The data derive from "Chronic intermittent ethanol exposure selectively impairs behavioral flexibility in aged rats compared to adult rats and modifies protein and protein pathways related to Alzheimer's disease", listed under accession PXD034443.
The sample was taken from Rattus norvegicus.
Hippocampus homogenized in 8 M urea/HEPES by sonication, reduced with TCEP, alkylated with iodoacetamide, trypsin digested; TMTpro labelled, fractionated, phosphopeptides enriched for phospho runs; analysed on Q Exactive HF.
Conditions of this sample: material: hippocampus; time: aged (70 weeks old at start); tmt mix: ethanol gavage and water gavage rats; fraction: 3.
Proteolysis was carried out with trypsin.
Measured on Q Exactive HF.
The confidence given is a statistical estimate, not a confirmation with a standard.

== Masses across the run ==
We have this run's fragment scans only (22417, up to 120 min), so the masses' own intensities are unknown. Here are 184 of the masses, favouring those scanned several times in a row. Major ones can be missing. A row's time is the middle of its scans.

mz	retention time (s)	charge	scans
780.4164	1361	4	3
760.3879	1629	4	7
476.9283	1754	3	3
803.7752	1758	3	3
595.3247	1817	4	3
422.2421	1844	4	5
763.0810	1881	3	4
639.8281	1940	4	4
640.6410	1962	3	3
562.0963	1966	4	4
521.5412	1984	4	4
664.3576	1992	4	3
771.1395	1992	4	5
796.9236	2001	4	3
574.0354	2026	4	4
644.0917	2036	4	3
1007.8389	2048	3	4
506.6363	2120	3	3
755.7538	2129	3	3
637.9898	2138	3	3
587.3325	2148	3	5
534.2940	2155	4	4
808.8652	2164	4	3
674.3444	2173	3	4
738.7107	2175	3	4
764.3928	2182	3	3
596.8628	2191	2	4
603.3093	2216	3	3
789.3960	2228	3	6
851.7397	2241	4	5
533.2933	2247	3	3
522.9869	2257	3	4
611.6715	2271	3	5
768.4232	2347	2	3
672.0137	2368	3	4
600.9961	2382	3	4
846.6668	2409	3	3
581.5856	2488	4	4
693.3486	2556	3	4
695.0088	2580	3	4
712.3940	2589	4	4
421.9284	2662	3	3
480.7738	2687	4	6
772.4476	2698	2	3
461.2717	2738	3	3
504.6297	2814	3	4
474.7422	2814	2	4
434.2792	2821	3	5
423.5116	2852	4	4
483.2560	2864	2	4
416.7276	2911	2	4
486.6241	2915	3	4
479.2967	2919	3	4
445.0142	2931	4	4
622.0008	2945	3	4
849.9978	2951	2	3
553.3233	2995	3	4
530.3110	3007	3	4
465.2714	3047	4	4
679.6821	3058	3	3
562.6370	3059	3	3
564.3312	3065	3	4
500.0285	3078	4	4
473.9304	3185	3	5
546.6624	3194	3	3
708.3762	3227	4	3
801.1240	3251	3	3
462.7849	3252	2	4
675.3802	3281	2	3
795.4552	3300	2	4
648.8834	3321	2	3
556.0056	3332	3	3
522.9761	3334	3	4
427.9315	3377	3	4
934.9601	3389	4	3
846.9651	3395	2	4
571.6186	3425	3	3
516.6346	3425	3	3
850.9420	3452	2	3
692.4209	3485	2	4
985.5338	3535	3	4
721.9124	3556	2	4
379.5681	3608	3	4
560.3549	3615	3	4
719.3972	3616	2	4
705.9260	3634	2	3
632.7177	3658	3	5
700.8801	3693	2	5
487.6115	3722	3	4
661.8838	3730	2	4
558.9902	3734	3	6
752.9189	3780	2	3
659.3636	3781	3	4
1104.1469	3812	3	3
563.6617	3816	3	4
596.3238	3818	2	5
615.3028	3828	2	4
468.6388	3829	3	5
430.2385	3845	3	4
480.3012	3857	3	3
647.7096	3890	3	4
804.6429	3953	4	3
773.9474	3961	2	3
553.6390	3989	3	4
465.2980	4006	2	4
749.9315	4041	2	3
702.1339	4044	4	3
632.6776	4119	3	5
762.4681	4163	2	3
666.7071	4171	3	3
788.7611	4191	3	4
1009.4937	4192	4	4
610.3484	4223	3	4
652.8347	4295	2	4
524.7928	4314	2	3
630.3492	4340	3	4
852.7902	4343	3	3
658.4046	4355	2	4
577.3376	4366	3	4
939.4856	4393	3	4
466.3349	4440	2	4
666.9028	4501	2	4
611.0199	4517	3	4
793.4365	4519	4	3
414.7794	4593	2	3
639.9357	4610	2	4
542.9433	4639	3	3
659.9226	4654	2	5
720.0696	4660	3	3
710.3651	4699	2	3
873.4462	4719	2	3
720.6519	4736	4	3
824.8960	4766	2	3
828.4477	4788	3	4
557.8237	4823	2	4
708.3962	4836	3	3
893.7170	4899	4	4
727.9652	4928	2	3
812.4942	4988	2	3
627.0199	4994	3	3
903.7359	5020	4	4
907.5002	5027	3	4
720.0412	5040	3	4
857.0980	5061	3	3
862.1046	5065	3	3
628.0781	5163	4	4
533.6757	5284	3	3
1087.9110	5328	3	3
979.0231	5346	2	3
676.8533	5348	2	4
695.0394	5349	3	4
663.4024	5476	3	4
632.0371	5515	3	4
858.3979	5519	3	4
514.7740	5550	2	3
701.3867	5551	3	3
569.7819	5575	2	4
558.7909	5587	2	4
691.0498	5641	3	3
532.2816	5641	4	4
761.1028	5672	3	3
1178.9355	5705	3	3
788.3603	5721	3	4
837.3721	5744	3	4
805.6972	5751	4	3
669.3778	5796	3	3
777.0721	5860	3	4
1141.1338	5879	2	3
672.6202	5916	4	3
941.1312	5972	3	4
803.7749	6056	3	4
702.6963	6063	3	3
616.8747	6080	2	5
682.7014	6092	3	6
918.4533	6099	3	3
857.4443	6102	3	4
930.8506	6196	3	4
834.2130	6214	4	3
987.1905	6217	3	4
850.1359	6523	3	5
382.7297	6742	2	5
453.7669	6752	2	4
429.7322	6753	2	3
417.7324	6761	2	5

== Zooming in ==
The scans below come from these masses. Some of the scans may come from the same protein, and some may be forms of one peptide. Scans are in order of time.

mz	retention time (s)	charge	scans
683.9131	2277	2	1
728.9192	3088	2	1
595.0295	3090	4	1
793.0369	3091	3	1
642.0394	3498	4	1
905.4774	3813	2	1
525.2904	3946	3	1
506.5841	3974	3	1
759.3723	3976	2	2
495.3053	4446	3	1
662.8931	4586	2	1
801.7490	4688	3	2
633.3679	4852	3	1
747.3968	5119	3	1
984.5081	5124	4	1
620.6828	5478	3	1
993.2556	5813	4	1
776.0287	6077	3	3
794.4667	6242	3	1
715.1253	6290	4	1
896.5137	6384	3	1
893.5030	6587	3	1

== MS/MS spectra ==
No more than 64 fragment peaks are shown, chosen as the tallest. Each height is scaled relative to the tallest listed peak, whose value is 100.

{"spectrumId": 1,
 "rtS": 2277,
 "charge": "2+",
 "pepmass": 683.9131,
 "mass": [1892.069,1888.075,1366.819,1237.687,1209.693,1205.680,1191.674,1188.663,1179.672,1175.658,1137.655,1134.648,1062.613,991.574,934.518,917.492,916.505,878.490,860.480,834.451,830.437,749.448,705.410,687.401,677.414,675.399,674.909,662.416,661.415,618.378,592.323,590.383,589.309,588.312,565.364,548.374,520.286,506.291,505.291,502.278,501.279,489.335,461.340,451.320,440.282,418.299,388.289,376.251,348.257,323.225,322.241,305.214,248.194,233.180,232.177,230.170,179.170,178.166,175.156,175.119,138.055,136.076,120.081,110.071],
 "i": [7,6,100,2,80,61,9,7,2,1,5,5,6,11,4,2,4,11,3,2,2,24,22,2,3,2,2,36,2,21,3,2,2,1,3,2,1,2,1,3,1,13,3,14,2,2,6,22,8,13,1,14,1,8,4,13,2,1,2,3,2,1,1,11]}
Fragment annotation: {"y1+ +K[+304.2071]": 451.320, "y2+ +N": 565.364, "y3+ +P": 662.416, "y4+ +S": 749.448, "y5+ +E": 878.490, "y6+ +I": 991.574, "b1+ +[+304.2071]-A": 376.251, "b2+ +I": 489.335, "b3+ +E": 618.378, "b4+ +S": 705.410, "b6+ +PN": 916.505, "y5-H2O+": 860.480, "b4-H2O+": 687.401, "a1+": 348.257, "a2+": 461.340, "a3+": 590.383, "a4+": 677.414, "precursor-H2O++": 674.909, "precursor-NH3++": 675.399, "precursor+": 1366.819, "intact tag": 305.214}
Candidate: [+304.2071]-AIESPNK[+304.2071] (0.99)

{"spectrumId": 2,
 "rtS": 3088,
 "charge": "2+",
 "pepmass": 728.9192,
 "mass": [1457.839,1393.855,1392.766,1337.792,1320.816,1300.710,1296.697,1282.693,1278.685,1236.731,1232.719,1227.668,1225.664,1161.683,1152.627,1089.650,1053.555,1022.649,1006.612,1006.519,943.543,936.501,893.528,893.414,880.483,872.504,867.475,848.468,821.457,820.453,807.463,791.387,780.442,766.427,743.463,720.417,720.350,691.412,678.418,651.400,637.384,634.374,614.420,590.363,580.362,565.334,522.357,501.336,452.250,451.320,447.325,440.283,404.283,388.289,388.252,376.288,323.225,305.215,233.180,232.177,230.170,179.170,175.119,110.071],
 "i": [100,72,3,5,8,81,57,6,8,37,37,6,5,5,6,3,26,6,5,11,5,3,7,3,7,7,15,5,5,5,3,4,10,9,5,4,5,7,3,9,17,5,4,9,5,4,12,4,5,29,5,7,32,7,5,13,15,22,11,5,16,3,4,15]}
Fragment annotation: {"y1+ +K[+304.2071]": 451.320, "y2+ +E": 580.362, "y3+ +G": 637.384, "y4+ +E": 766.427, "y5+ +T": 867.475, "y6+ +W": 1053.555, "b1+ +[+304.2071]-V": 404.283, "b2+ +W": 590.363, "b3+ +T": 691.412, "b4+ +E": 820.453, "b6+ +GE": 1006.519, "a1+": 376.288, "intact tag": 305.215, "b4+ iso1": 821.457}
Candidate: [+304.2071]-VWTEGEK[+304.2071] (0.99)

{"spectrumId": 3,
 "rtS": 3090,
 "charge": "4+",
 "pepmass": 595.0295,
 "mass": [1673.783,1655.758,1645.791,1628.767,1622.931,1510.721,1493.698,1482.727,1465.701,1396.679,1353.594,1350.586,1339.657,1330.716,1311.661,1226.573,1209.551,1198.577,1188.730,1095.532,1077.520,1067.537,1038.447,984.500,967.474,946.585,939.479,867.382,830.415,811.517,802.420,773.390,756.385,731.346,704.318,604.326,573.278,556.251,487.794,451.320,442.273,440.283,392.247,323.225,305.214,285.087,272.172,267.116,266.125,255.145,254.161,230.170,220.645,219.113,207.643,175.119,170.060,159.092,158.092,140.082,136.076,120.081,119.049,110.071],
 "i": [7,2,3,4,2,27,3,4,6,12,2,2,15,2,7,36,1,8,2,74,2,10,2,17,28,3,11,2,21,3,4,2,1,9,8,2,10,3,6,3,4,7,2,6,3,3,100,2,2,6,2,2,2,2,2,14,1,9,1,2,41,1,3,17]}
Fragment annotation: {"y1+ +R": 175.119, "y2+ +P": 272.172, "y4+ +WD": 573.278, "y5+ +M": 704.318, "y6+ +Y": 867.382, "y8+ +GN": 1038.447, "b1+ +[+304.2071]-H": 442.273, "b3+ +C[+57.0215]E": 731.346, "b4+ +V": 830.415, "b5+ +H": 967.474, "b6+ +Q": 1095.532, "b7+ +M": 1226.573, "b8+ +I": 1339.657, "b9+ +G": 1396.679, "b10+ +N": 1510.721, "b11+ +Y": 1673.783, "y1-NH3+": 158.092, "y2-H2O+": 254.161, "y2-NH3+": 255.145, "y4-NH3+": 556.251, "b6-H2O+": 1077.520, "b7-NH3+": 1209.551, "b10-NH3+": 1493.698, "a4+": 802.420, "a5+": 939.479, "a6+": 1067.537, "a7+": 1198.577, "a8+": 1311.661, "a10+": 1482.727, "a11+": 1645.791, "int. HQ": 266.125, "imm. H": 110.071, "imm. Y": 136.076, "imm. W": 159.092, "intact tag": 305.214}
Candidate: [+304.2071]-HC[+57.0215]EVHQMIGNYMWDPR (0.99)

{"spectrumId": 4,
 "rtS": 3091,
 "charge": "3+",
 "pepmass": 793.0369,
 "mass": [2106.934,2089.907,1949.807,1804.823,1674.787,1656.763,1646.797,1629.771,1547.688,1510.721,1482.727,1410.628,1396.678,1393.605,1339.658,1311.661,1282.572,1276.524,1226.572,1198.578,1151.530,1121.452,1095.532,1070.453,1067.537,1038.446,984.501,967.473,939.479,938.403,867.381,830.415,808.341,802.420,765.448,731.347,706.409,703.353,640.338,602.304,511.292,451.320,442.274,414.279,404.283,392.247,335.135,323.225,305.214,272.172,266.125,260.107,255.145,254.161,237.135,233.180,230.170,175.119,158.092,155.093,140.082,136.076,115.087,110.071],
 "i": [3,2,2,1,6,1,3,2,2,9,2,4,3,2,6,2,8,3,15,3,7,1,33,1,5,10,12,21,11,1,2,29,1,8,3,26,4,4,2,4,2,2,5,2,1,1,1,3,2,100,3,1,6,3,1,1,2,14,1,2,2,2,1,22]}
Same neutral mass as scan 3, at another charge and at about the same time. Shared peaks include scan 3's b7+, b8+, b9+, b10+, y1+, y2+, y6+ and y8+.
Fragment annotation: {"y1+ +R": 175.119, "y2+ +P": 272.172, "y6+": 867.381, "y8+ +GN": 1038.446, "y9+ +I": 1151.530, "y10+ +M": 1282.572, "y11+ +Q": 1410.628, "y12+ +H": 1547.688, "b1+ +[+304.2071]-H": 442.274, "b2+ +C[+57.0215]": 602.304, "b3+ +E": 731.347, "b4+ +V": 830.415, "b5+ +H": 967.473, "b6+ +Q": 1095.532, "b7+ +M": 1226.572, "b8+ +I": 1339.658, "b9+ +G": 1396.678, "b10+ +N": 1510.721, "b12+ +YM": 1804.823, "y1-NH3+": 158.092, "y2-H2O+": 254.161, "y2-NH3+": 255.145, "y11-NH3+": 1393.605, "b11-NH3+": 1656.763, "a1+": 414.279, "a3+": 703.353, "a4+": 802.420, "a5+": 939.479, "a6+": 1067.537, "a7+": 1198.578, "a8+": 1311.661, "a10+": 1482.727, "int. VH": 237.135, "int. QM": 260.107, "int. HQ": 266.125, "int. GNY": 335.135, "imm. H": 110.071, "imm. Y": 136.076, "intact tag": 305.214}
Candidate: [+304.2071]-HC[+57.0215]EVHQMIGNYMWDPR (0.99)

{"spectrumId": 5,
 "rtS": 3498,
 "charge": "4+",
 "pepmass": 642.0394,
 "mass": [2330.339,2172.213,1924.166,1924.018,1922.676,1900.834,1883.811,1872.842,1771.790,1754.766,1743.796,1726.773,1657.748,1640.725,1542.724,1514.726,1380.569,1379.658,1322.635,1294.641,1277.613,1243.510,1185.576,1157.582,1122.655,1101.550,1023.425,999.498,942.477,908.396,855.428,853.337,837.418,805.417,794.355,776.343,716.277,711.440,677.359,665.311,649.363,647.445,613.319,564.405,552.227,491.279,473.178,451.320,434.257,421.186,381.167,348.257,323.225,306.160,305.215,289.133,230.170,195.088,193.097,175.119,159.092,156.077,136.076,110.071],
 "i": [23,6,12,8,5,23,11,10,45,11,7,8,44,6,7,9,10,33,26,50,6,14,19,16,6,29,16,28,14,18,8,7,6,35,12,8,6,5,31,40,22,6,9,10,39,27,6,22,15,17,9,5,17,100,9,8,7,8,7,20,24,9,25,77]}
Fragment annotation: {"y1+ +R": 175.119, "y2+ +M": 306.160, "y3+ +D": 421.186, "y4+ +M": 552.227, "y5+ +L": 665.311, "y6+ +E": 794.355, "y7+ +N": 908.396, "y8+ +D": 1023.425, "y10+ +GY": 1243.510, "y11+ +H": 1380.569, "b1+ +[+304.2071]-E": 434.257, "b2+ +G": 491.279, "b3+ +W": 677.359, "b4+ +Q": 805.417, "b5+ +H": 942.477, "b6+ +G": 999.498, "b7+ +W": 1185.576, "b8+ +H": 1322.635, "b9+ +G": 1379.658, "b10+ +Y": 1542.724, "b11+ +D": 1657.748, "b12+ +N": 1771.790, "b13+ +E": 1900.834, "y2-NH3+": 289.133, "y6-H2O+": 776.343, "b11-NH3+": 1640.725, "b12-NH3+": 1754.766, "b13-NH3+": 1883.811, "a3+": 649.363, "a7+": 1157.582, "a8+": 1294.641, "a10+": 1514.726, "a12+": 1743.796, "a13+": 1872.842, "int. HG": 195.088, "int. HGW": 381.167, "int. HGYD": 473.178, "imm. H": 110.071, "imm. Y": 136.076, "imm. W": 159.092, "intact tag": 305.215}
Candidate: [+304.2071]-EGWQHGWHGYDNELMDMR (0.99)

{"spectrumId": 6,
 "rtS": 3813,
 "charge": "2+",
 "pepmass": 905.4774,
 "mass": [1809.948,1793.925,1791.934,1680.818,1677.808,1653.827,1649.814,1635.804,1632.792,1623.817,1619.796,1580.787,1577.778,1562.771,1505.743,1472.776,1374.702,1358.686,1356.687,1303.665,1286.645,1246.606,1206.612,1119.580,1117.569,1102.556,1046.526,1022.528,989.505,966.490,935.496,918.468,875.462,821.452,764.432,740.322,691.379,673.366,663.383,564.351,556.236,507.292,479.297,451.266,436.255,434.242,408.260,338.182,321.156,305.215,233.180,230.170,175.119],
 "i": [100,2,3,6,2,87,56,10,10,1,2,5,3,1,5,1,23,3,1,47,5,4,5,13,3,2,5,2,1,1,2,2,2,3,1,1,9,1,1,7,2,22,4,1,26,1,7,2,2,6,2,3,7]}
Fragment annotation: {"y1+ +R": 175.119, "y2+ +Y": 338.182, "y3+ +L": 451.266, "y4+ +L": 564.351, "y6+ +AE": 764.432, "y7+ +G": 821.452, "y8+ +N": 935.496, "y9+ +S": 1022.528, "y10+ +P": 1119.580, "y11+ +S": 1206.612, "y12+ +P": 1303.665, "y13+ +A": 1374.702, "b1+ +[+304.2071]-M": 436.255, "b2+ +A": 507.292, "b4+ +PS": 691.379, "b6+ +PS": 875.462, "b7+ +N": 989.505, "b8+ +G": 1046.526, "b9+ +A": 1117.569, "b10+ +E": 1246.606, "b12+ +LL": 1472.776, "y2-NH3+": 321.156, "y3-NH3+": 434.242, "y8-NH3+": 918.468, "y10-NH3+": 1102.556, "y12-NH3+": 1286.645, "y13-H2O+": 1356.687, "b4-H2O+": 673.366, "a1+": 408.260, "a2+": 479.297, "a4+": 663.383, "precursor+": 1809.948, "int. PSNGAE": 556.236, "intact tag": 305.215}
Candidate: [+304.2071]-MAPSPSNGAELLYR (0.99)

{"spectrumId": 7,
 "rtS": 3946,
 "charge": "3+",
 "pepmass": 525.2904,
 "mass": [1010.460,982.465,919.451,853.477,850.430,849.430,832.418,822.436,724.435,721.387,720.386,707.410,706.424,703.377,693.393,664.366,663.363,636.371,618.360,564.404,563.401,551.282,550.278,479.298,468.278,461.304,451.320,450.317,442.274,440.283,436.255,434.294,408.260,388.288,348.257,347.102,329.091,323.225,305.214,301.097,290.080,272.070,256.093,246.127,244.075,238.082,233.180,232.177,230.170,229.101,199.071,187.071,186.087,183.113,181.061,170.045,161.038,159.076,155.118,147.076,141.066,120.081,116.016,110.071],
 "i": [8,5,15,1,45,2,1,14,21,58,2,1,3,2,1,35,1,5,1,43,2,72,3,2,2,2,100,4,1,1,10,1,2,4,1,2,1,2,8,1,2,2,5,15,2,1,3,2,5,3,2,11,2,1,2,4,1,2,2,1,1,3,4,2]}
Fragment annotation: {"y1+ +K[+304.2071]": 451.320, "y2+ +L": 564.404, "y3+ +C[+57.0215]": 724.435, "y4+ +E": 853.477, "b1+ +[+304.2071]-M": 436.255, "b2+ +D": 551.282, "b3+ +L": 664.366, "b4+ +G": 721.387, "b5+ +E": 850.430, "b6+ +C[+57.0215]": 1010.460, "y1-NH3+": 434.294, "y3-H2O+": 706.424, "y3-NH3+": 707.410, "b4-H2O+": 703.377, "b5-H2O+": 832.418, "a1+": 408.260, "a3+": 636.371, "a4+": 693.393, "a5+": 822.436, "a6+": 982.465, "int. GE-CO": 159.076, "int. GE": 187.071, "int. EC[+57.0215]-H2O": 272.070, "int. EC[+57.0215]": 290.080, "int. GEC[+57.0215]-H2O": 329.091, "int. GEC[+57.0215]": 347.102, "intact tag": 305.214}
Candidate: [+304.2071]-MDLGEC[+57.0215]LK[+304.2071] (0.99)

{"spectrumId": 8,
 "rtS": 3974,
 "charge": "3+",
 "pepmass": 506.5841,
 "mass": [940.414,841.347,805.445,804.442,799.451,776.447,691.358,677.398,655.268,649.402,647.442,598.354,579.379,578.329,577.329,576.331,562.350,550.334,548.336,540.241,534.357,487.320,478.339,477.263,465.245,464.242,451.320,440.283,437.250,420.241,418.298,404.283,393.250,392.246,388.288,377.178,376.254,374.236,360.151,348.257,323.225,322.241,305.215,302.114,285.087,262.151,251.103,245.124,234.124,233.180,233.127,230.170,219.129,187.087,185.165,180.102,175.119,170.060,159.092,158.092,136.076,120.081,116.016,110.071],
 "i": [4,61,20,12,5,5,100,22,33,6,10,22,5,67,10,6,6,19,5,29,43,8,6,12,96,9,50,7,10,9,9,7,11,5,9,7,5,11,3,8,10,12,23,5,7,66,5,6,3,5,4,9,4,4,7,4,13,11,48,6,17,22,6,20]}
Fragment annotation: {"y1+ +R": 175.119, "y2+ +S": 262.151, "y3+ +D": 377.178, "y4+ +Y": 540.241, "y5+ +D": 655.268, "y6+ +W": 841.347, "y7+ +V": 940.414, "b1+ +[+304.2071]-C[+57.0215]": 465.245, "b2+ +L": 578.329, "b3+ +V": 677.398, "y1-NH3+": 158.092, "y2-NH3+": 245.124, "y3-NH3+": 360.151, "a1+": 437.250, "a2+": 550.334, "a3+": 649.402, "int. WD": 302.114, "imm. Y": 136.076, "imm. W": 159.092, "intact tag": 305.215}
Candidate: [+304.2071]-C[+57.0215]LVWDYDSR (0.99)

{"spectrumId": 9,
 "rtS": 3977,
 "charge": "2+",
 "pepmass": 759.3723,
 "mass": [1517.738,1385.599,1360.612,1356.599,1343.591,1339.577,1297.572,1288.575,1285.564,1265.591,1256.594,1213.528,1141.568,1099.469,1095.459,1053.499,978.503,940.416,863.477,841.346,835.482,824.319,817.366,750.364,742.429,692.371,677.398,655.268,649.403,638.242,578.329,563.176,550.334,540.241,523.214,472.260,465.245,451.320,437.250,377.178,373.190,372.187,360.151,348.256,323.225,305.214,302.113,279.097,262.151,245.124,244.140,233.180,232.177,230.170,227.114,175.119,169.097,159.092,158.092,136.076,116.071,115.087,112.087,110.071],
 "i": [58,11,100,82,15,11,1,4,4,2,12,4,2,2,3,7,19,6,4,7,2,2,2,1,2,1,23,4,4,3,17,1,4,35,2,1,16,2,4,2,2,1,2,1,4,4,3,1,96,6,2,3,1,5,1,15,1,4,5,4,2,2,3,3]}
The same neutral mass as scan 8, at another charge and at about the same time. Shared peaks include scan 8's b3+, y1+, y2+, y3+, y4+, y5+, y6+ and y7+.
Fragment annotation: {"y1+ +R": 175.119, "y2+ +S": 262.151, "y3+ +D": 377.178, "y4+ +Y": 540.241, "y5+ +D": 655.268, "y6+ +W": 841.346, "y7+ +V": 940.416, "y8+ +L": 1053.499, "b1+ +[+304.2071]-C[+57.0215]": 465.245, "b2+ +L": 578.329, "b3+ +V": 677.398, "b4+ +W": 863.477, "b5+ +D": 978.503, "b6+ +Y": 1141.568, "b7+ +D": 1256.594, "y1-NH3+": 158.092, "y2-H2O+": 244.140, "y2-NH3+": 245.124, "y3-NH3+": 360.151, "y4-NH3+": 523.214, "y5-NH3+": 638.242, "y6-NH3+": 824.319, "a1+": 437.250, "a2+": 550.334, "a3+": 649.403, "a4+": 835.482, "precursor-H2O++": 750.364, "precursor+": 1517.738, "int. DY": 279.097, "int. WD": 302.113, "imm. R-NH3": 112.087, "imm. Y": 136.076, "imm. W": 159.092, "intact tag": 305.214}
Candidate: [+304.2071]-C[+57.0215]LVWDYDSR (0.99)

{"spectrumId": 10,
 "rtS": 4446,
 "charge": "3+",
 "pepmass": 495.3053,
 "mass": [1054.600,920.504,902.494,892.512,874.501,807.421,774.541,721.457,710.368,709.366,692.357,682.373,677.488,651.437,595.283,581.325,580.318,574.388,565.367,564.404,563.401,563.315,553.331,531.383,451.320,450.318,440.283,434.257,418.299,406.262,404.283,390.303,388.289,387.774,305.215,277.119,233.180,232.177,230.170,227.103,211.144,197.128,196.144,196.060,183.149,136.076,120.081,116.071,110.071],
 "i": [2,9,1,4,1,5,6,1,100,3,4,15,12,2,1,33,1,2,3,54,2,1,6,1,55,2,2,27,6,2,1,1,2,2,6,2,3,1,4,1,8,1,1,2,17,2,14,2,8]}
Fragment annotation: {"y1+ +K[+304.2071]": 451.320, "y2+ +L": 564.404, "y3+ +L": 677.488, "y4+ +P": 774.541, "y4++": 387.774, "b1+ +[+304.2071]-E": 434.257, "b2+ +F": 581.325, "b3+ +E": 710.368, "b4+ +P": 807.421, "b5+ +L": 920.504, "b2-H2O+": 563.315, "b3-H2O+": 692.357, "b5-H2O+": 902.494, "a1+": 406.262, "a2+": 553.331, "a3+": 682.373, "a5+": 892.512, "int. PL-CO": 183.149, "int. PL": 211.144, "int. EP": 227.103, "int. FE": 277.119, "imm. F": 120.081, "intact tag": 305.215}
Candidate: [+304.2071]-EFEPLLK[+304.2071] (0.99)

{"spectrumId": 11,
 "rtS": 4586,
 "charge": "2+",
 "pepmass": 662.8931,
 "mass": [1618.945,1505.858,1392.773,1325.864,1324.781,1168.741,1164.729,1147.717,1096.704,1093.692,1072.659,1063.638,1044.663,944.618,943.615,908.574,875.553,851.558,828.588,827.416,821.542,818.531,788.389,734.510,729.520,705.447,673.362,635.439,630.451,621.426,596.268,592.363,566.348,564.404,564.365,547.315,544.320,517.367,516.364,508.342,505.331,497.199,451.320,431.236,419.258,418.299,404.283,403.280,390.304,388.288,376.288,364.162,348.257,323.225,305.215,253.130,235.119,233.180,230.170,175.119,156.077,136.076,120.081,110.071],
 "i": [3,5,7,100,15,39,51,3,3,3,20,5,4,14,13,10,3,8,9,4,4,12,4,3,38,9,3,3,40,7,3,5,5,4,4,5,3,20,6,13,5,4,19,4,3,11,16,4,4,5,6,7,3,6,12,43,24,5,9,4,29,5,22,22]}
Fragment annotation: {"y1+ +H": 156.077, "y2+ +P": 253.130, "y4+ +DE": 497.199, "y5+ +V": 596.268, "b1+ +[+304.2071]-V": 404.283, "b2+ +L": 517.367, "b3+ +L": 630.451, "b4+ +V": 729.520, "b5+ +V": 828.588, "b6+ +D": 943.615, "b7+ +E": 1072.659, "y2-H2O+": 235.119, "y3-H2O+": 364.162, "a1+": 376.288, "a7+": 1044.663, "precursor+": 1324.781, "imm. H": 110.071, "intact tag": 305.215, "b6+ iso1": 944.618}
Candidate: [+304.2071]-VLLVVDEPH (0.99)

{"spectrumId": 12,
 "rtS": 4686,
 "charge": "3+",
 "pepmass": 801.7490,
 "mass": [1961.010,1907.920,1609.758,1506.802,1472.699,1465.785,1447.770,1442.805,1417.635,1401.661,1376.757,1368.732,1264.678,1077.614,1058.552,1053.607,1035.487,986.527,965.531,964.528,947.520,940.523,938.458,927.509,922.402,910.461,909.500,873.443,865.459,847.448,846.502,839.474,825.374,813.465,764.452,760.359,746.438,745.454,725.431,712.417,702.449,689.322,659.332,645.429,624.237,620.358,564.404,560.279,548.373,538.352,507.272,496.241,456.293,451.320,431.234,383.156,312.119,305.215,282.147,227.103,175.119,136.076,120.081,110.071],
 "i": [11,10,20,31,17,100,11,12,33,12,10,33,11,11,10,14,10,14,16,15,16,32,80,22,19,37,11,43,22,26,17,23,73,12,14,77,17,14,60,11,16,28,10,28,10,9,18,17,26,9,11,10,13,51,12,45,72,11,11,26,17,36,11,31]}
Fragment annotation: {"y1+ +R": 175.119, "y4+ +PLA": 456.293, "y7+ +PAT": 725.431, "y8+ +N": 839.474, "y9+ +T": 940.523, "y10+ +L": 1053.607, "y13+ +PSM": 1368.732, "y14+ +P": 1465.785, "b2+ +[+304.2071]-SD": 507.272, "b5+ +C[+57.0215]TG": 825.374, "b6+ +L": 938.458, "y14-H2O+": 1447.770, "a6+": 910.461, "int. PPS": 282.147, "intact tag": 305.215}
Candidate: [+304.2071]-SDC[+57.0215]TGLPPSMLTNPATPLAR (0.99)

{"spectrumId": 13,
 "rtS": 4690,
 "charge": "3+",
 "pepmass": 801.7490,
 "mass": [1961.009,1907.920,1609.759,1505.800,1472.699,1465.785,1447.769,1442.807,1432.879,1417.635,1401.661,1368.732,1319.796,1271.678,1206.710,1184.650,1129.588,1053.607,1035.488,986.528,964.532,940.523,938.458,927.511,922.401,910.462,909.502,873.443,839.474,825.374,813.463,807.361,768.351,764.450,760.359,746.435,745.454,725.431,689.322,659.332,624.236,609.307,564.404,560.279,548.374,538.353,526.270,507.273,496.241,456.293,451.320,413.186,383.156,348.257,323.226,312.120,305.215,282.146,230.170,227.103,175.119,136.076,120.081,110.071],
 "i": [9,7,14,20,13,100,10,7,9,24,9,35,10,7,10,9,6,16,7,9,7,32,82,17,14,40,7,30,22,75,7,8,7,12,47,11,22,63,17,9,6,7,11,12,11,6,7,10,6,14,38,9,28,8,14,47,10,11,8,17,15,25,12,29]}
The same precursor as scan 12 and at about the same time. Shared peaks include that scan's y1+, y4+, y7+, y8+, y9+, y10+, y13+ and y14+.
Fragment annotation: {"y1+ +R": 175.119, "y4+ +PLA": 456.293, "y7+ +PAT": 725.431, "y8+ +N": 839.474, "y9+ +T": 940.523, "y10+ +L": 1053.607, "y11+ +M": 1184.650, "y12+ +S": 1271.678, "y13+ +P": 1368.732, "y14+ +P": 1465.785, "b2+ +[+304.2071]-SD": 507.273, "b4+ +C[+57.0215]T": 768.351, "b5+ +G": 825.374, "b6+ +L": 938.458, "y14-H2O+": 1447.769, "b5-H2O+": 807.361, "a6+": 910.462, "int. PPS": 282.146, "int. PPSM": 413.186, "int. PPSML": 526.270, "intact tag": 305.215}
Candidate: [+304.2071]-SDC[+57.0215]TGLPPSMLTNPATPLAR (0.99)

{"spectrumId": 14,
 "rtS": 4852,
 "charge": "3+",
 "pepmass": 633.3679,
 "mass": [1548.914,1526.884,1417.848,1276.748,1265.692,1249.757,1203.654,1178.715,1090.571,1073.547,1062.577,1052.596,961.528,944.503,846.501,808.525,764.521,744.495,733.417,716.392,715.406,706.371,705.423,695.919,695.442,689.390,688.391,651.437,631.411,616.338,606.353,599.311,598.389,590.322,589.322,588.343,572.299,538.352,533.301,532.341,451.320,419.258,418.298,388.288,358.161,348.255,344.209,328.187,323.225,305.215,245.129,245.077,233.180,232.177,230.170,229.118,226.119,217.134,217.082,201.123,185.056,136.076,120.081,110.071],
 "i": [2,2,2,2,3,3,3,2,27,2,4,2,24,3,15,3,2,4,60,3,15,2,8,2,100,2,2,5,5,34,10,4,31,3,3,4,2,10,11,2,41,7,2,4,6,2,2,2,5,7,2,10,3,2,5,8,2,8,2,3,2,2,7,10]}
Fragment annotation: {"y1+ +K[+304.2071]": 451.320, "y2+ +F": 598.389, "y3+ +P": 695.442, "y4+ +L": 808.525, "y6+ +DE": 1052.596, "b1+ +[+304.2071]-N": 419.258, "b2+ +N": 533.301, "b4+ +TV": 733.417, "b5+ +I": 846.501, "b6+ +D": 961.528, "b7+ +E": 1090.571, "b8+ +L": 1203.654, "b3-H2O+": 616.338, "b4-H2O+": 715.406, "b4-NH3+": 716.392, "b6-NH3+": 944.503, "b7-NH3+": 1073.547, "a3+": 606.353, "a4+": 705.423, "a7+": 1062.577, "int. TV": 201.123, "int. DE-CO": 217.082, "int. PF-CO": 217.134, "int. ID": 229.118, "int. DE": 245.077, "int. PF": 245.129, "int. VID": 328.187, "int. IDE": 358.161, "imm. F": 120.081, "intact tag": 305.215}
Candidate: [+304.2071]-NNTVIDELPFK[+304.2071] (0.99)

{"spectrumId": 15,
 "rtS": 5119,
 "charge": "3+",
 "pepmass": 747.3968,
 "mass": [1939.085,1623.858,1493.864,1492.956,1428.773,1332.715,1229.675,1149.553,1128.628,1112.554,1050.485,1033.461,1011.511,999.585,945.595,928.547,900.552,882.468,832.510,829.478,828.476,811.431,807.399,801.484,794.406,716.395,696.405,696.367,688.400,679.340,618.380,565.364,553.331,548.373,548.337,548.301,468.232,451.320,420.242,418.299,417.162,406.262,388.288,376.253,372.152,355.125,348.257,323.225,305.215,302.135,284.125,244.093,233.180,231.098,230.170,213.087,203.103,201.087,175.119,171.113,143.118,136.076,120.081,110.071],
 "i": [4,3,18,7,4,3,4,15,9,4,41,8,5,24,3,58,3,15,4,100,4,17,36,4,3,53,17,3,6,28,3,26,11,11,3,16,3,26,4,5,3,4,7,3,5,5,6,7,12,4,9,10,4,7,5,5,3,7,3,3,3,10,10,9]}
Fragment annotation: {"y1+ +K[+304.2071]": 451.320, "y2+ +N": 565.364, "y3+ +M": 696.405, "y4+ +D": 811.431, "y5+ +A": 882.468, "y6+ +E": 1011.511, "y7+ +T": 1112.554, "b1+ +[+304.2071]-T": 406.262, "b2+ +F": 553.331, "b3+ +Y": 716.395, "b4+ +L": 829.478, "b5+ +V": 928.547, "b6+ +A": 999.585, "b7+ +E": 1128.628, "b8+ +T": 1229.675, "y2-NH3+": 548.337, "y4-NH3+": 794.406, "a3+": 688.400, "a4+": 801.484, "a5+": 900.552, "int. VA-CO": 143.118, "int. VA": 171.113, "int. AE": 201.087, "int. ET-CO": 203.103, "int. ET-H2O": 213.087, "int. ET": 231.098, "int. AET-H2O": 284.125, "int. AET": 302.135, "int. TEAD": 417.162, "imm. F": 120.081, "imm. Y": 136.076, "intact tag": 305.215}
Candidate: [+304.2071]-TFYLVAETEADMNK[+304.2071] (0.99)

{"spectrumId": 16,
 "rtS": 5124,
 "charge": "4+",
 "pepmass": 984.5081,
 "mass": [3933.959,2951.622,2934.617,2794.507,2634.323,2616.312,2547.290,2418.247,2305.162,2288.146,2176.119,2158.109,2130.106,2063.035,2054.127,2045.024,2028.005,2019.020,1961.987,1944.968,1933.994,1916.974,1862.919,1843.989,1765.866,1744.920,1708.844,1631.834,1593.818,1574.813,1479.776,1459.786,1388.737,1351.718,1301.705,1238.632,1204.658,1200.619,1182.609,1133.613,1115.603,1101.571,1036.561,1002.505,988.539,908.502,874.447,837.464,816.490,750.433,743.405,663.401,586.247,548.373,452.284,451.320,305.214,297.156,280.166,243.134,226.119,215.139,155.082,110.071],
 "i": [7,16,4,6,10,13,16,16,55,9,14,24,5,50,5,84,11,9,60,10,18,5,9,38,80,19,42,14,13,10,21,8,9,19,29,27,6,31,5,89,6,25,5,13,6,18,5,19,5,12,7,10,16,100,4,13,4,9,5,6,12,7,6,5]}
Fragment annotation: {"y1+ +K[+304.2071]": 451.320, "y2+ +P": 548.373, "y3+ +D": 663.401, "y4+ +S": 750.433, "y5+ +S": 837.464, "y6+ +A": 908.502, "y8+ +GA": 1036.561, "y9+ +P": 1133.613, "y10+ +A": 1204.658, "y11+ +P": 1301.705, "y12+ +S": 1388.737, "b1+ +[+304.2071]-F": 452.284, "b4+ +GAY": 743.405, "b5+ +M": 874.447, "b6+ +Q": 1002.505, "b7+ +V": 1101.571, "b8+ +H": 1238.632, "b9+ +I": 1351.718, "b10+ +Q": 1479.776, "b11+ +N": 1593.818, "b12+ +D": 1708.844, "b13+ +G": 1765.866, "b14+ +P": 1862.919, "b15+ +V": 1961.987, "b16+ +T": 2063.035, "b17+ +I": 2176.119, "b18+ +E": 2305.162, "b19+ +L": 2418.247, "b20+ +E": 2547.290, "b21+ +S": 2634.323, "y9-H2O+": 1115.603, "b15-NH3+": 1944.968, "b16-H2O+": 2045.024, "b17-H2O+": 2158.109, "b18-NH3+": 2288.146, "b19-H2O++": 1200.619, "b21-H2O+": 2616.312, "a15+": 1933.994, "int. GP": 155.082, "int. TI": 215.139, "int. APG": 226.119, "int. IE": 243.134, "int. APGA": 297.156, "imm. H": 110.071, "intact tag": 305.214}
Candidate: [+304.2071]-FGAYMQVHIQNDGPVTIELESPAPGAASSDPK[+304.2071] (0.99)

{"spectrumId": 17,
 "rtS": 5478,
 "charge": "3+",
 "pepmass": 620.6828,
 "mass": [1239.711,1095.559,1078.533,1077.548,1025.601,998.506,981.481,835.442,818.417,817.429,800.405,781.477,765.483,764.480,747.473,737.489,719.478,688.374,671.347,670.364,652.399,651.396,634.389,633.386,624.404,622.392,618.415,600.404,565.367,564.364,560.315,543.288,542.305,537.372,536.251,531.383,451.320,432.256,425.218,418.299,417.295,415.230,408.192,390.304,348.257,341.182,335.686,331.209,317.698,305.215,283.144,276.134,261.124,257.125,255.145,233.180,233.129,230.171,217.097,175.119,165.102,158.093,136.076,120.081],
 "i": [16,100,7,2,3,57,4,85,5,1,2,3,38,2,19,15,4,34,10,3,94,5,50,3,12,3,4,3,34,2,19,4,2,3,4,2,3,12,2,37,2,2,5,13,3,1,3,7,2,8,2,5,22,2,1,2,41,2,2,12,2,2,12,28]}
Fragment annotation: {"y1+ +R": 175.119, "y3+ +GV": 331.209, "y4+ +T": 432.256, "y5+ +Q": 560.315, "y6+ +Q": 688.374, "y7+ +F": 835.442, "y8+ +Y": 998.506, "y9+ +P": 1095.559, "b1+ +[+304.2071]-I": 418.299, "b2+ +F": 565.367, "b3+ +S": 652.399, "b4+ +I": 765.483, "b6+ +PY": 1025.601, "y1-NH3+": 158.093, "y4-NH3+": 415.230, "y5-H2O+": 542.305, "y5-NH3+": 543.288, "y6-H2O+": 670.364, "y6-NH3+": 671.347, "y6-H2O++": 335.686, "y7-H2O+": 817.429, "y7-NH3+": 818.417, "y8-NH3+": 981.481, "y9-H2O+": 1077.548, "y9-NH3+": 1078.533, "b3-H2O+": 634.389, "b4-H2O+": 747.473, "a1+": 390.304, "a2+": 537.372, "a3+": 624.404, "a4+": 737.489, "int. PY-CO": 233.129, "int. QQ": 257.125, "int. PY": 261.124, "int. FQ": 276.134, "int. PYF": 408.192, "int. PYFQ": 536.251, "imm. F": 120.081, "imm. Y": 136.076, "intact tag": 305.215}
Candidate: [+304.2071]-IFSIPYFQQTGVR (0.99)

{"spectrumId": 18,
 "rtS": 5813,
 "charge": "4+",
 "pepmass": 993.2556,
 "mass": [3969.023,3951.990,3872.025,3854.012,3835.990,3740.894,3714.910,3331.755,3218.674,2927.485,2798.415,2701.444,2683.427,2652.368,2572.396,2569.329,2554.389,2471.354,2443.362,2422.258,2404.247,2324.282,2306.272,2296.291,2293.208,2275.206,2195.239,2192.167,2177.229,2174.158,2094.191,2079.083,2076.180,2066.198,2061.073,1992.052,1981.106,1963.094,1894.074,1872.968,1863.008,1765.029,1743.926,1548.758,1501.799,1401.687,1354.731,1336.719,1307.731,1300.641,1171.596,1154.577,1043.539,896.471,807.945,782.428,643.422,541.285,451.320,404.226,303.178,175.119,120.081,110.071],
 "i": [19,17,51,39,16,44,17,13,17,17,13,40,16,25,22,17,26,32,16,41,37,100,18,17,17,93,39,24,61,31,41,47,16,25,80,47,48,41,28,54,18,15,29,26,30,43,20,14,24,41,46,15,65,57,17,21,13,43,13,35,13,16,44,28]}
Fragment annotation: -
Candidate: no confident match

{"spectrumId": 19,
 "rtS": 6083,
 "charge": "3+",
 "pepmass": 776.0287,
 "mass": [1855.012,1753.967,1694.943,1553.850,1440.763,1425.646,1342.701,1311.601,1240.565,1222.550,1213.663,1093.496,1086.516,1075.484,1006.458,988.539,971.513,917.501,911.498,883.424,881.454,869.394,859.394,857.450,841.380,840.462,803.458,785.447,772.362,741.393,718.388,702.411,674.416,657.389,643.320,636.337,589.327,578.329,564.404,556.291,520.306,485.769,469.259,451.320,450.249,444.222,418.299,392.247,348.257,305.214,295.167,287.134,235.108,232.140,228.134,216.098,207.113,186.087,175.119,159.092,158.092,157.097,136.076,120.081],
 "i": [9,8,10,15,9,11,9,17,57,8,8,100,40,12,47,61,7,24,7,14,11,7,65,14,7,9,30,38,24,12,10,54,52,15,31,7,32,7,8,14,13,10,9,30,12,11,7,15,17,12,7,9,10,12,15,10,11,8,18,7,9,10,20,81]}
Fragment annotation: {"y1+ +R": 175.119, "y3+ +FF": 469.259, "y4+ +S": 556.291, "y5+ +S": 643.320, "y6+ +E": 772.362, "y7+ +S": 859.394, "y8+ +F": 1006.458, "y9+ +S": 1093.496, "y10+ +F": 1240.565, "y11+ +A": 1311.601, "y12+ +N": 1425.646, "b1+ +[+304.2071]-S": 392.247, "b2+ +Q": 520.306, "b7+": 1086.516, "y1-NH3+": 158.092, "y7-H2O+": 841.380, "y9-H2O+": 1075.484, "y10-H2O+": 1222.550, "b3-H3PO4+": 589.327, "b4-H3PO4+": 702.411, "b5-H3PO4+": 803.458, "b5-H2O+": 883.424, "b6-H3PO4+": 917.501, "b7-H3PO4+": 988.539, "int. NA": 186.087, "int. FS-CO": 207.113, "int. TN": 216.098, "int. FS": 235.108, "int. TNA": 287.134, "imm. F": 120.081, "intact tag": 305.214}
Candidate: [+304.2071]-SQS[+79.9663]LTNAFSFSESSFFR (0.99)

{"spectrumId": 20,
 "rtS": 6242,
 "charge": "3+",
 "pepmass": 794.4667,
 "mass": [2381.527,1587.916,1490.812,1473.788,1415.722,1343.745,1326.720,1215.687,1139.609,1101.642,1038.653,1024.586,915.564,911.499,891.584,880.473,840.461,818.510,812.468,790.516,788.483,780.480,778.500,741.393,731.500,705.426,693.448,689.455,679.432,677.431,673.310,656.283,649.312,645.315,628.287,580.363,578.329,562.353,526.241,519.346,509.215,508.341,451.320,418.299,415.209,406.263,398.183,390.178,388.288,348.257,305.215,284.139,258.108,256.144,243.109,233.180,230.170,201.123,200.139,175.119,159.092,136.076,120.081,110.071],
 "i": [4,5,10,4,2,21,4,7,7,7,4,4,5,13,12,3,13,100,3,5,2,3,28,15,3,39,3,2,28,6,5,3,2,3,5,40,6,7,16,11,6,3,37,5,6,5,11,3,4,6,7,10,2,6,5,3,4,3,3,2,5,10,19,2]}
Fragment annotation: {"y1+ +K[+304.2071]": 451.320, "y2+ +E": 580.363, "y3+ +V": 679.432, "y4+ +V": 778.500, "y5+ +I": 891.584, "y6+ +F": 1038.653, "b1+ +[+304.2071]-T": 406.263, "b2+ +L": 519.346, "b3+ +W": 705.426, "b4+ +L": 818.510, "b5+ +P": 915.564, "b6+ +W": 1101.642, "b7+ +N": 1215.687, "b8+ +Q": 1343.745, "b9+ +F": 1490.812, "y2-H2O+": 562.353, "b8-NH3+": 1326.720, "b9-NH3+": 1473.788, "a3+": 677.431, "a4+": 790.516, "int. NQ": 243.109, "int. PW-CO": 256.144, "int. PW": 284.139, "int. NQF": 390.178, "int. PWN": 398.183, "int. PWNQ": 526.241, "int. PWNQF": 673.310, "imm. F": 120.081, "imm. W": 159.092, "intact tag": 305.215}
Candidate: [+304.2071]-TLWLPWNQFIVVEK[+304.2071] (0.99)

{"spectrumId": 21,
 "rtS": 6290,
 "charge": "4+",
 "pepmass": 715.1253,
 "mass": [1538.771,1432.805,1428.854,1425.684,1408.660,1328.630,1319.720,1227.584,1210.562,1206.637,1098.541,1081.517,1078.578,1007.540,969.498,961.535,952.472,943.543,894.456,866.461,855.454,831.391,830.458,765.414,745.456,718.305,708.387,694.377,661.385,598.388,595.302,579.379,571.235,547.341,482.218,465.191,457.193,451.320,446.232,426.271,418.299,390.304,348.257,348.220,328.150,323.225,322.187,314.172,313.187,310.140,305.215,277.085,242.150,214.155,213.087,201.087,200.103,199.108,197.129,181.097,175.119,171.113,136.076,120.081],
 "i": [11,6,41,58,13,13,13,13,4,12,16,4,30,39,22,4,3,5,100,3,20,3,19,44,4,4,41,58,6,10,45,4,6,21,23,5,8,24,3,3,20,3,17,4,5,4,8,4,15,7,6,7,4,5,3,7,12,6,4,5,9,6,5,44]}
Fragment annotation: {"y1+ +R": 175.119, "y2+ +F": 322.187, "y3+ +C[+57.0215]": 482.218, "y4+ +L": 595.302, "y5+ +L": 708.387, "y6+ +F": 855.454, "y7+ +N": 969.498, "y8+ +E": 1098.541, "y9+ +E": 1227.584, "y10+ +T": 1328.630, "y11+ +P": 1425.684, "y12+ +L": 1538.771, "b1+ +[+304.2071]-I": 418.299, "b2+ +E": 547.341, "b3+ +M[+15.9949]": 694.377, "b4+ +A": 765.414, "b5+ +E": 894.456, "b6+ +L": 1007.540, "b7+ +A": 1078.578, "b8+ +Q": 1206.637, "b9+ +I": 1319.720, "b10+ +L": 1432.805, "y3-NH3+": 465.191, "y7-NH3+": 952.472, "y8-NH3+": 1081.517, "y9-NH3+": 1210.562, "y11-NH3+": 1408.660, "b5-CH4SO+": 830.458, "b6-CH4SO+": 943.543, "a1+": 390.304, "a5+": 866.461, "int. PT-CO": 171.113, "int. PT-H2O": 181.097, "int. PT": 199.108, "int. AQ": 200.103, "int. AE": 201.087, "int. QI-CO": 214.155, "int. QI": 242.150, "int. EM[+15.9949]": 277.085, "int. PTE-H2O": 310.140, "int. LAQ": 313.187, "int. AEL": 314.172, "int. PTE": 328.150, "int. LAQI": 426.271, "int. PTEE": 457.193, "int. PTEEN": 571.235, "int. PTEENF": 718.305, "imm. F": 120.081, "intact tag": 305.215}
Candidate: [+304.2071]-IEM[+15.9949]AELAQILPTEENFLLC[+57.0215]FR (0.99)

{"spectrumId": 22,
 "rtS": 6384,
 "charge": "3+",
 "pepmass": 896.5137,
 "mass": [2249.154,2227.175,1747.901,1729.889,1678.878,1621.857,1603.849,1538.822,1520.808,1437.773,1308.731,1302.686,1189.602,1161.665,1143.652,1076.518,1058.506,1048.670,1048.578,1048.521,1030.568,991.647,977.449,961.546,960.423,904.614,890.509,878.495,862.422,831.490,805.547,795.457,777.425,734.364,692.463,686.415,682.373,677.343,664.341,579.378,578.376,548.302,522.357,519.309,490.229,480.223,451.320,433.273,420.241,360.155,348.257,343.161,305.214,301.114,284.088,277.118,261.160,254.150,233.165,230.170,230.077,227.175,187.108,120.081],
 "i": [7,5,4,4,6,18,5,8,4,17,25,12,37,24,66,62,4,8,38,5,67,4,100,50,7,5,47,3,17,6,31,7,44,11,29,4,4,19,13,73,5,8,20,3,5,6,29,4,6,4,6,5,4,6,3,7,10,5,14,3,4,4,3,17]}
Fragment annotation: {"y1+ +K[+304.2071]": 451.320, "y2+ +A": 522.357, "y3+ +G": 579.378, "y4+ +L": 692.463, "y5+ +L": 805.547, "y6+ +V": 904.614, "y7+ +S": 991.647, "y8+ +G": 1048.670, "b1+ +[+304.2071]-Q": 433.273, "b3+ +AC[+57.0215]": 664.341, "b4+ +I": 777.425, "b5+ +L": 890.509, "b6+ +A": 961.546, "b7+ +S": 1048.578, "b8+ +I": 1161.665, "b9+ +F": 1308.731, "b10+ +E": 1437.773, "b11+ +T": 1538.822, "b7-H2O+": 1030.568, "b8-H2O+": 1143.652, "b11-H2O+": 1520.808, "b12-H2O+": 1621.857, "b13-H2O+": 1678.878, "int. SV": 187.108, "int. IL": 227.175, "int. IF-CO": 233.165, "int. IF": 261.160, "int. FE": 277.118, "imm. F": 120.081, "intact tag": 305.214}
Candidate: [+304.2071]-QAC[+57.0215]ILASIFETTGSVLLGAK[+304.2071] (0.99)

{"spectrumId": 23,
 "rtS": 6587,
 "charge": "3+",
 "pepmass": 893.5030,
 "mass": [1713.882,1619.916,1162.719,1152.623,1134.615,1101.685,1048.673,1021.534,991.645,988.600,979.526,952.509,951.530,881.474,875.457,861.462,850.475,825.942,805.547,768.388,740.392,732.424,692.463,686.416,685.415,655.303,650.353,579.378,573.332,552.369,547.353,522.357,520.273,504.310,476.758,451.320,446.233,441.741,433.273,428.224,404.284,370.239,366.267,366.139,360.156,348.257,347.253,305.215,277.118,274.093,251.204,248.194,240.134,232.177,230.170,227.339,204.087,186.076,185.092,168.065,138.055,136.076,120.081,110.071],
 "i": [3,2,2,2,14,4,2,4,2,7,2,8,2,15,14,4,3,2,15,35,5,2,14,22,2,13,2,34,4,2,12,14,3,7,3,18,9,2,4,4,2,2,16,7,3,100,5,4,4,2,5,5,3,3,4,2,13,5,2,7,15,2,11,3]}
Relative to scan 22, this peptide measures about 9.03 Da lighter. The peaks in common include scan 22's b1+, y1+, y2+, y3+, y4+, y5+, y7+ and y8+. Shifted by that mass: that scan's b3+ to 655.303, b4+ to 768.388, b5+ to 881.474, b6+ to 952.509, b8+ to 1152.623.
Fragment annotation: {"y1+ +K[+304.2071]": 451.320, "y2+ +A": 522.357, "y3+ +G": 579.378, "y4+ +L": 692.463, "y5+ +L": 805.547, "y7+ +SV": 991.645, "y8+ +G": 1048.673, "b1+ +[+304.2071]-Q": 433.273, "b2+ +A": 504.310, "b3+ +C[+47.9847]": 655.303, "b4+ +I": 768.388, "b5+ +L": 881.474, "b6+ +A": 952.509, "b8+ +SI": 1152.623, "b7-H2O+": 1021.534, "b8-H2O+": 1134.615, "a4+": 740.392, "imm. F": 120.081, "intact tag": 305.215}
Candidate: [+304.2071]-QAC[+47.9847]ILASIFETTGSVLLGAK[+304.2071] (0.90)

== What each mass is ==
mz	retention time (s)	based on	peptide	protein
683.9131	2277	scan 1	[+304.2071]-AIESPNK[+304.2071]	Reep5 (or a close relative)
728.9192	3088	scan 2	[+304.2071]-VWTEGEK[+304.2071]	Tenm1
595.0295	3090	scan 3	[+304.2071]-HC[+57.0215]EVHQMIGNYMWDPR	Enpp6
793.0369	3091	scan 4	[+304.2071]-HC[+57.0215]EVHQMIGNYMWDPR	Enpp6
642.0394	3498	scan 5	[+304.2071]-EGWQHGWHGYDNELMDMR	Enpp6
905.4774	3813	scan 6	[+304.2071]-MAPSPSNGAELLYR	Reep5
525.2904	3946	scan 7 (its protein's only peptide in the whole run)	[+304.2071]-MDLGEC[+57.0215]LK[+304.2071]	Luc7l2 (rests on one peptide)
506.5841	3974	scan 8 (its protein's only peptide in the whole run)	[+304.2071]-C[+57.0215]LVWDYDSR	Cpne7 (rests on one peptide)
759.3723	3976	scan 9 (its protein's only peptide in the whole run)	[+304.2071]-C[+57.0215]LVWDYDSR	Cpne7 (rests on one peptide)
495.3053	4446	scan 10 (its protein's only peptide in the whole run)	[+304.2071]-EFEPLLK[+304.2071]	Uap1l1 (rests on one peptide)
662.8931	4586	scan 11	[+304.2071]-VLLVVDEPH	Syn2
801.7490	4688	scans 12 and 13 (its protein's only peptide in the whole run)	[+304.2071]-SDC[+57.0215]TGLPPSMLTNPATPLAR	Pgbd5 (rests on one peptide)
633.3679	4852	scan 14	[+304.2071]-NNTVIDELPFK[+304.2071]	Gab2
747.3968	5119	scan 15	[+304.2071]-TFYLVAETEADMNK[+304.2071]	Gab2
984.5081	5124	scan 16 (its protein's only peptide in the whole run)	[+304.2071]-FGAYMQVHIQNDGPVTIELESPAPGAASSDPK[+304.2071]	Dtd1 (rests on one peptide)
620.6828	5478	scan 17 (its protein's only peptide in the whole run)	[+304.2071]-IFSIPYFQQTGVR	Pgm1 (rests on one peptide)
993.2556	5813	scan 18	unlabelled	-
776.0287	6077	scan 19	[+304.2071]-SQS[+79.9663]LTNAFSFSESSFFR	Syn2
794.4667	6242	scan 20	[+304.2071]-TLWLPWNQFIVVEK[+304.2071]	Tenm1
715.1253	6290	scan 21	[+304.2071]-IEM[+15.9949]AELAQILPTEENFLLC[+57.0215]FR	Calb2
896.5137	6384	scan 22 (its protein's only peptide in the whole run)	[+304.2071]-QAC[+57.0215]ILASIFETTGSVLLGAK[+304.2071]	Slc20a2 (rests on one peptide)
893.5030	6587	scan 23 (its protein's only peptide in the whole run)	[+304.2071]-QAC[+47.9847]ILASIFETTGSVLLGAK[+304.2071]	Slc20a2 (rests on one peptide)

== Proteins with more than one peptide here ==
- Scans 1 and 6: 2 peptides of Receptor expression-enhancing protein 5 (Reep5, B2RZ37). These scans cover residues 74-80 and 125-138 of its 189 residues. 1 of the peptides could also come from a close relative.
- Scans 2 and 20: 2 peptides of Teneurin transmembrane protein 1 (Tenm1, A0ABK0LR19). These scans cover residues 949-962 and 2711-2717 of its 2761 residues.
- Scans 3, 4 and 5: 2 peptides of Glycerophosphocholine cholinephosphodiesterase ENPP6 (Enpp6, B0BND0). These scans cover residues 83-98 and 347-364 of its 440 residues.
- Scans 11 and 19: 2 peptides of Synapsin-2 (Syn2, Q63537). These scans cover residues 116-124 and 544-560 of its 586 residues.
- Scans 14 and 15: 2 peptides of GRB2-associated-binding protein 2 (Gab2, Q9EQH1). These scans cover residues 96-109 and 521-531 of its 665 residues.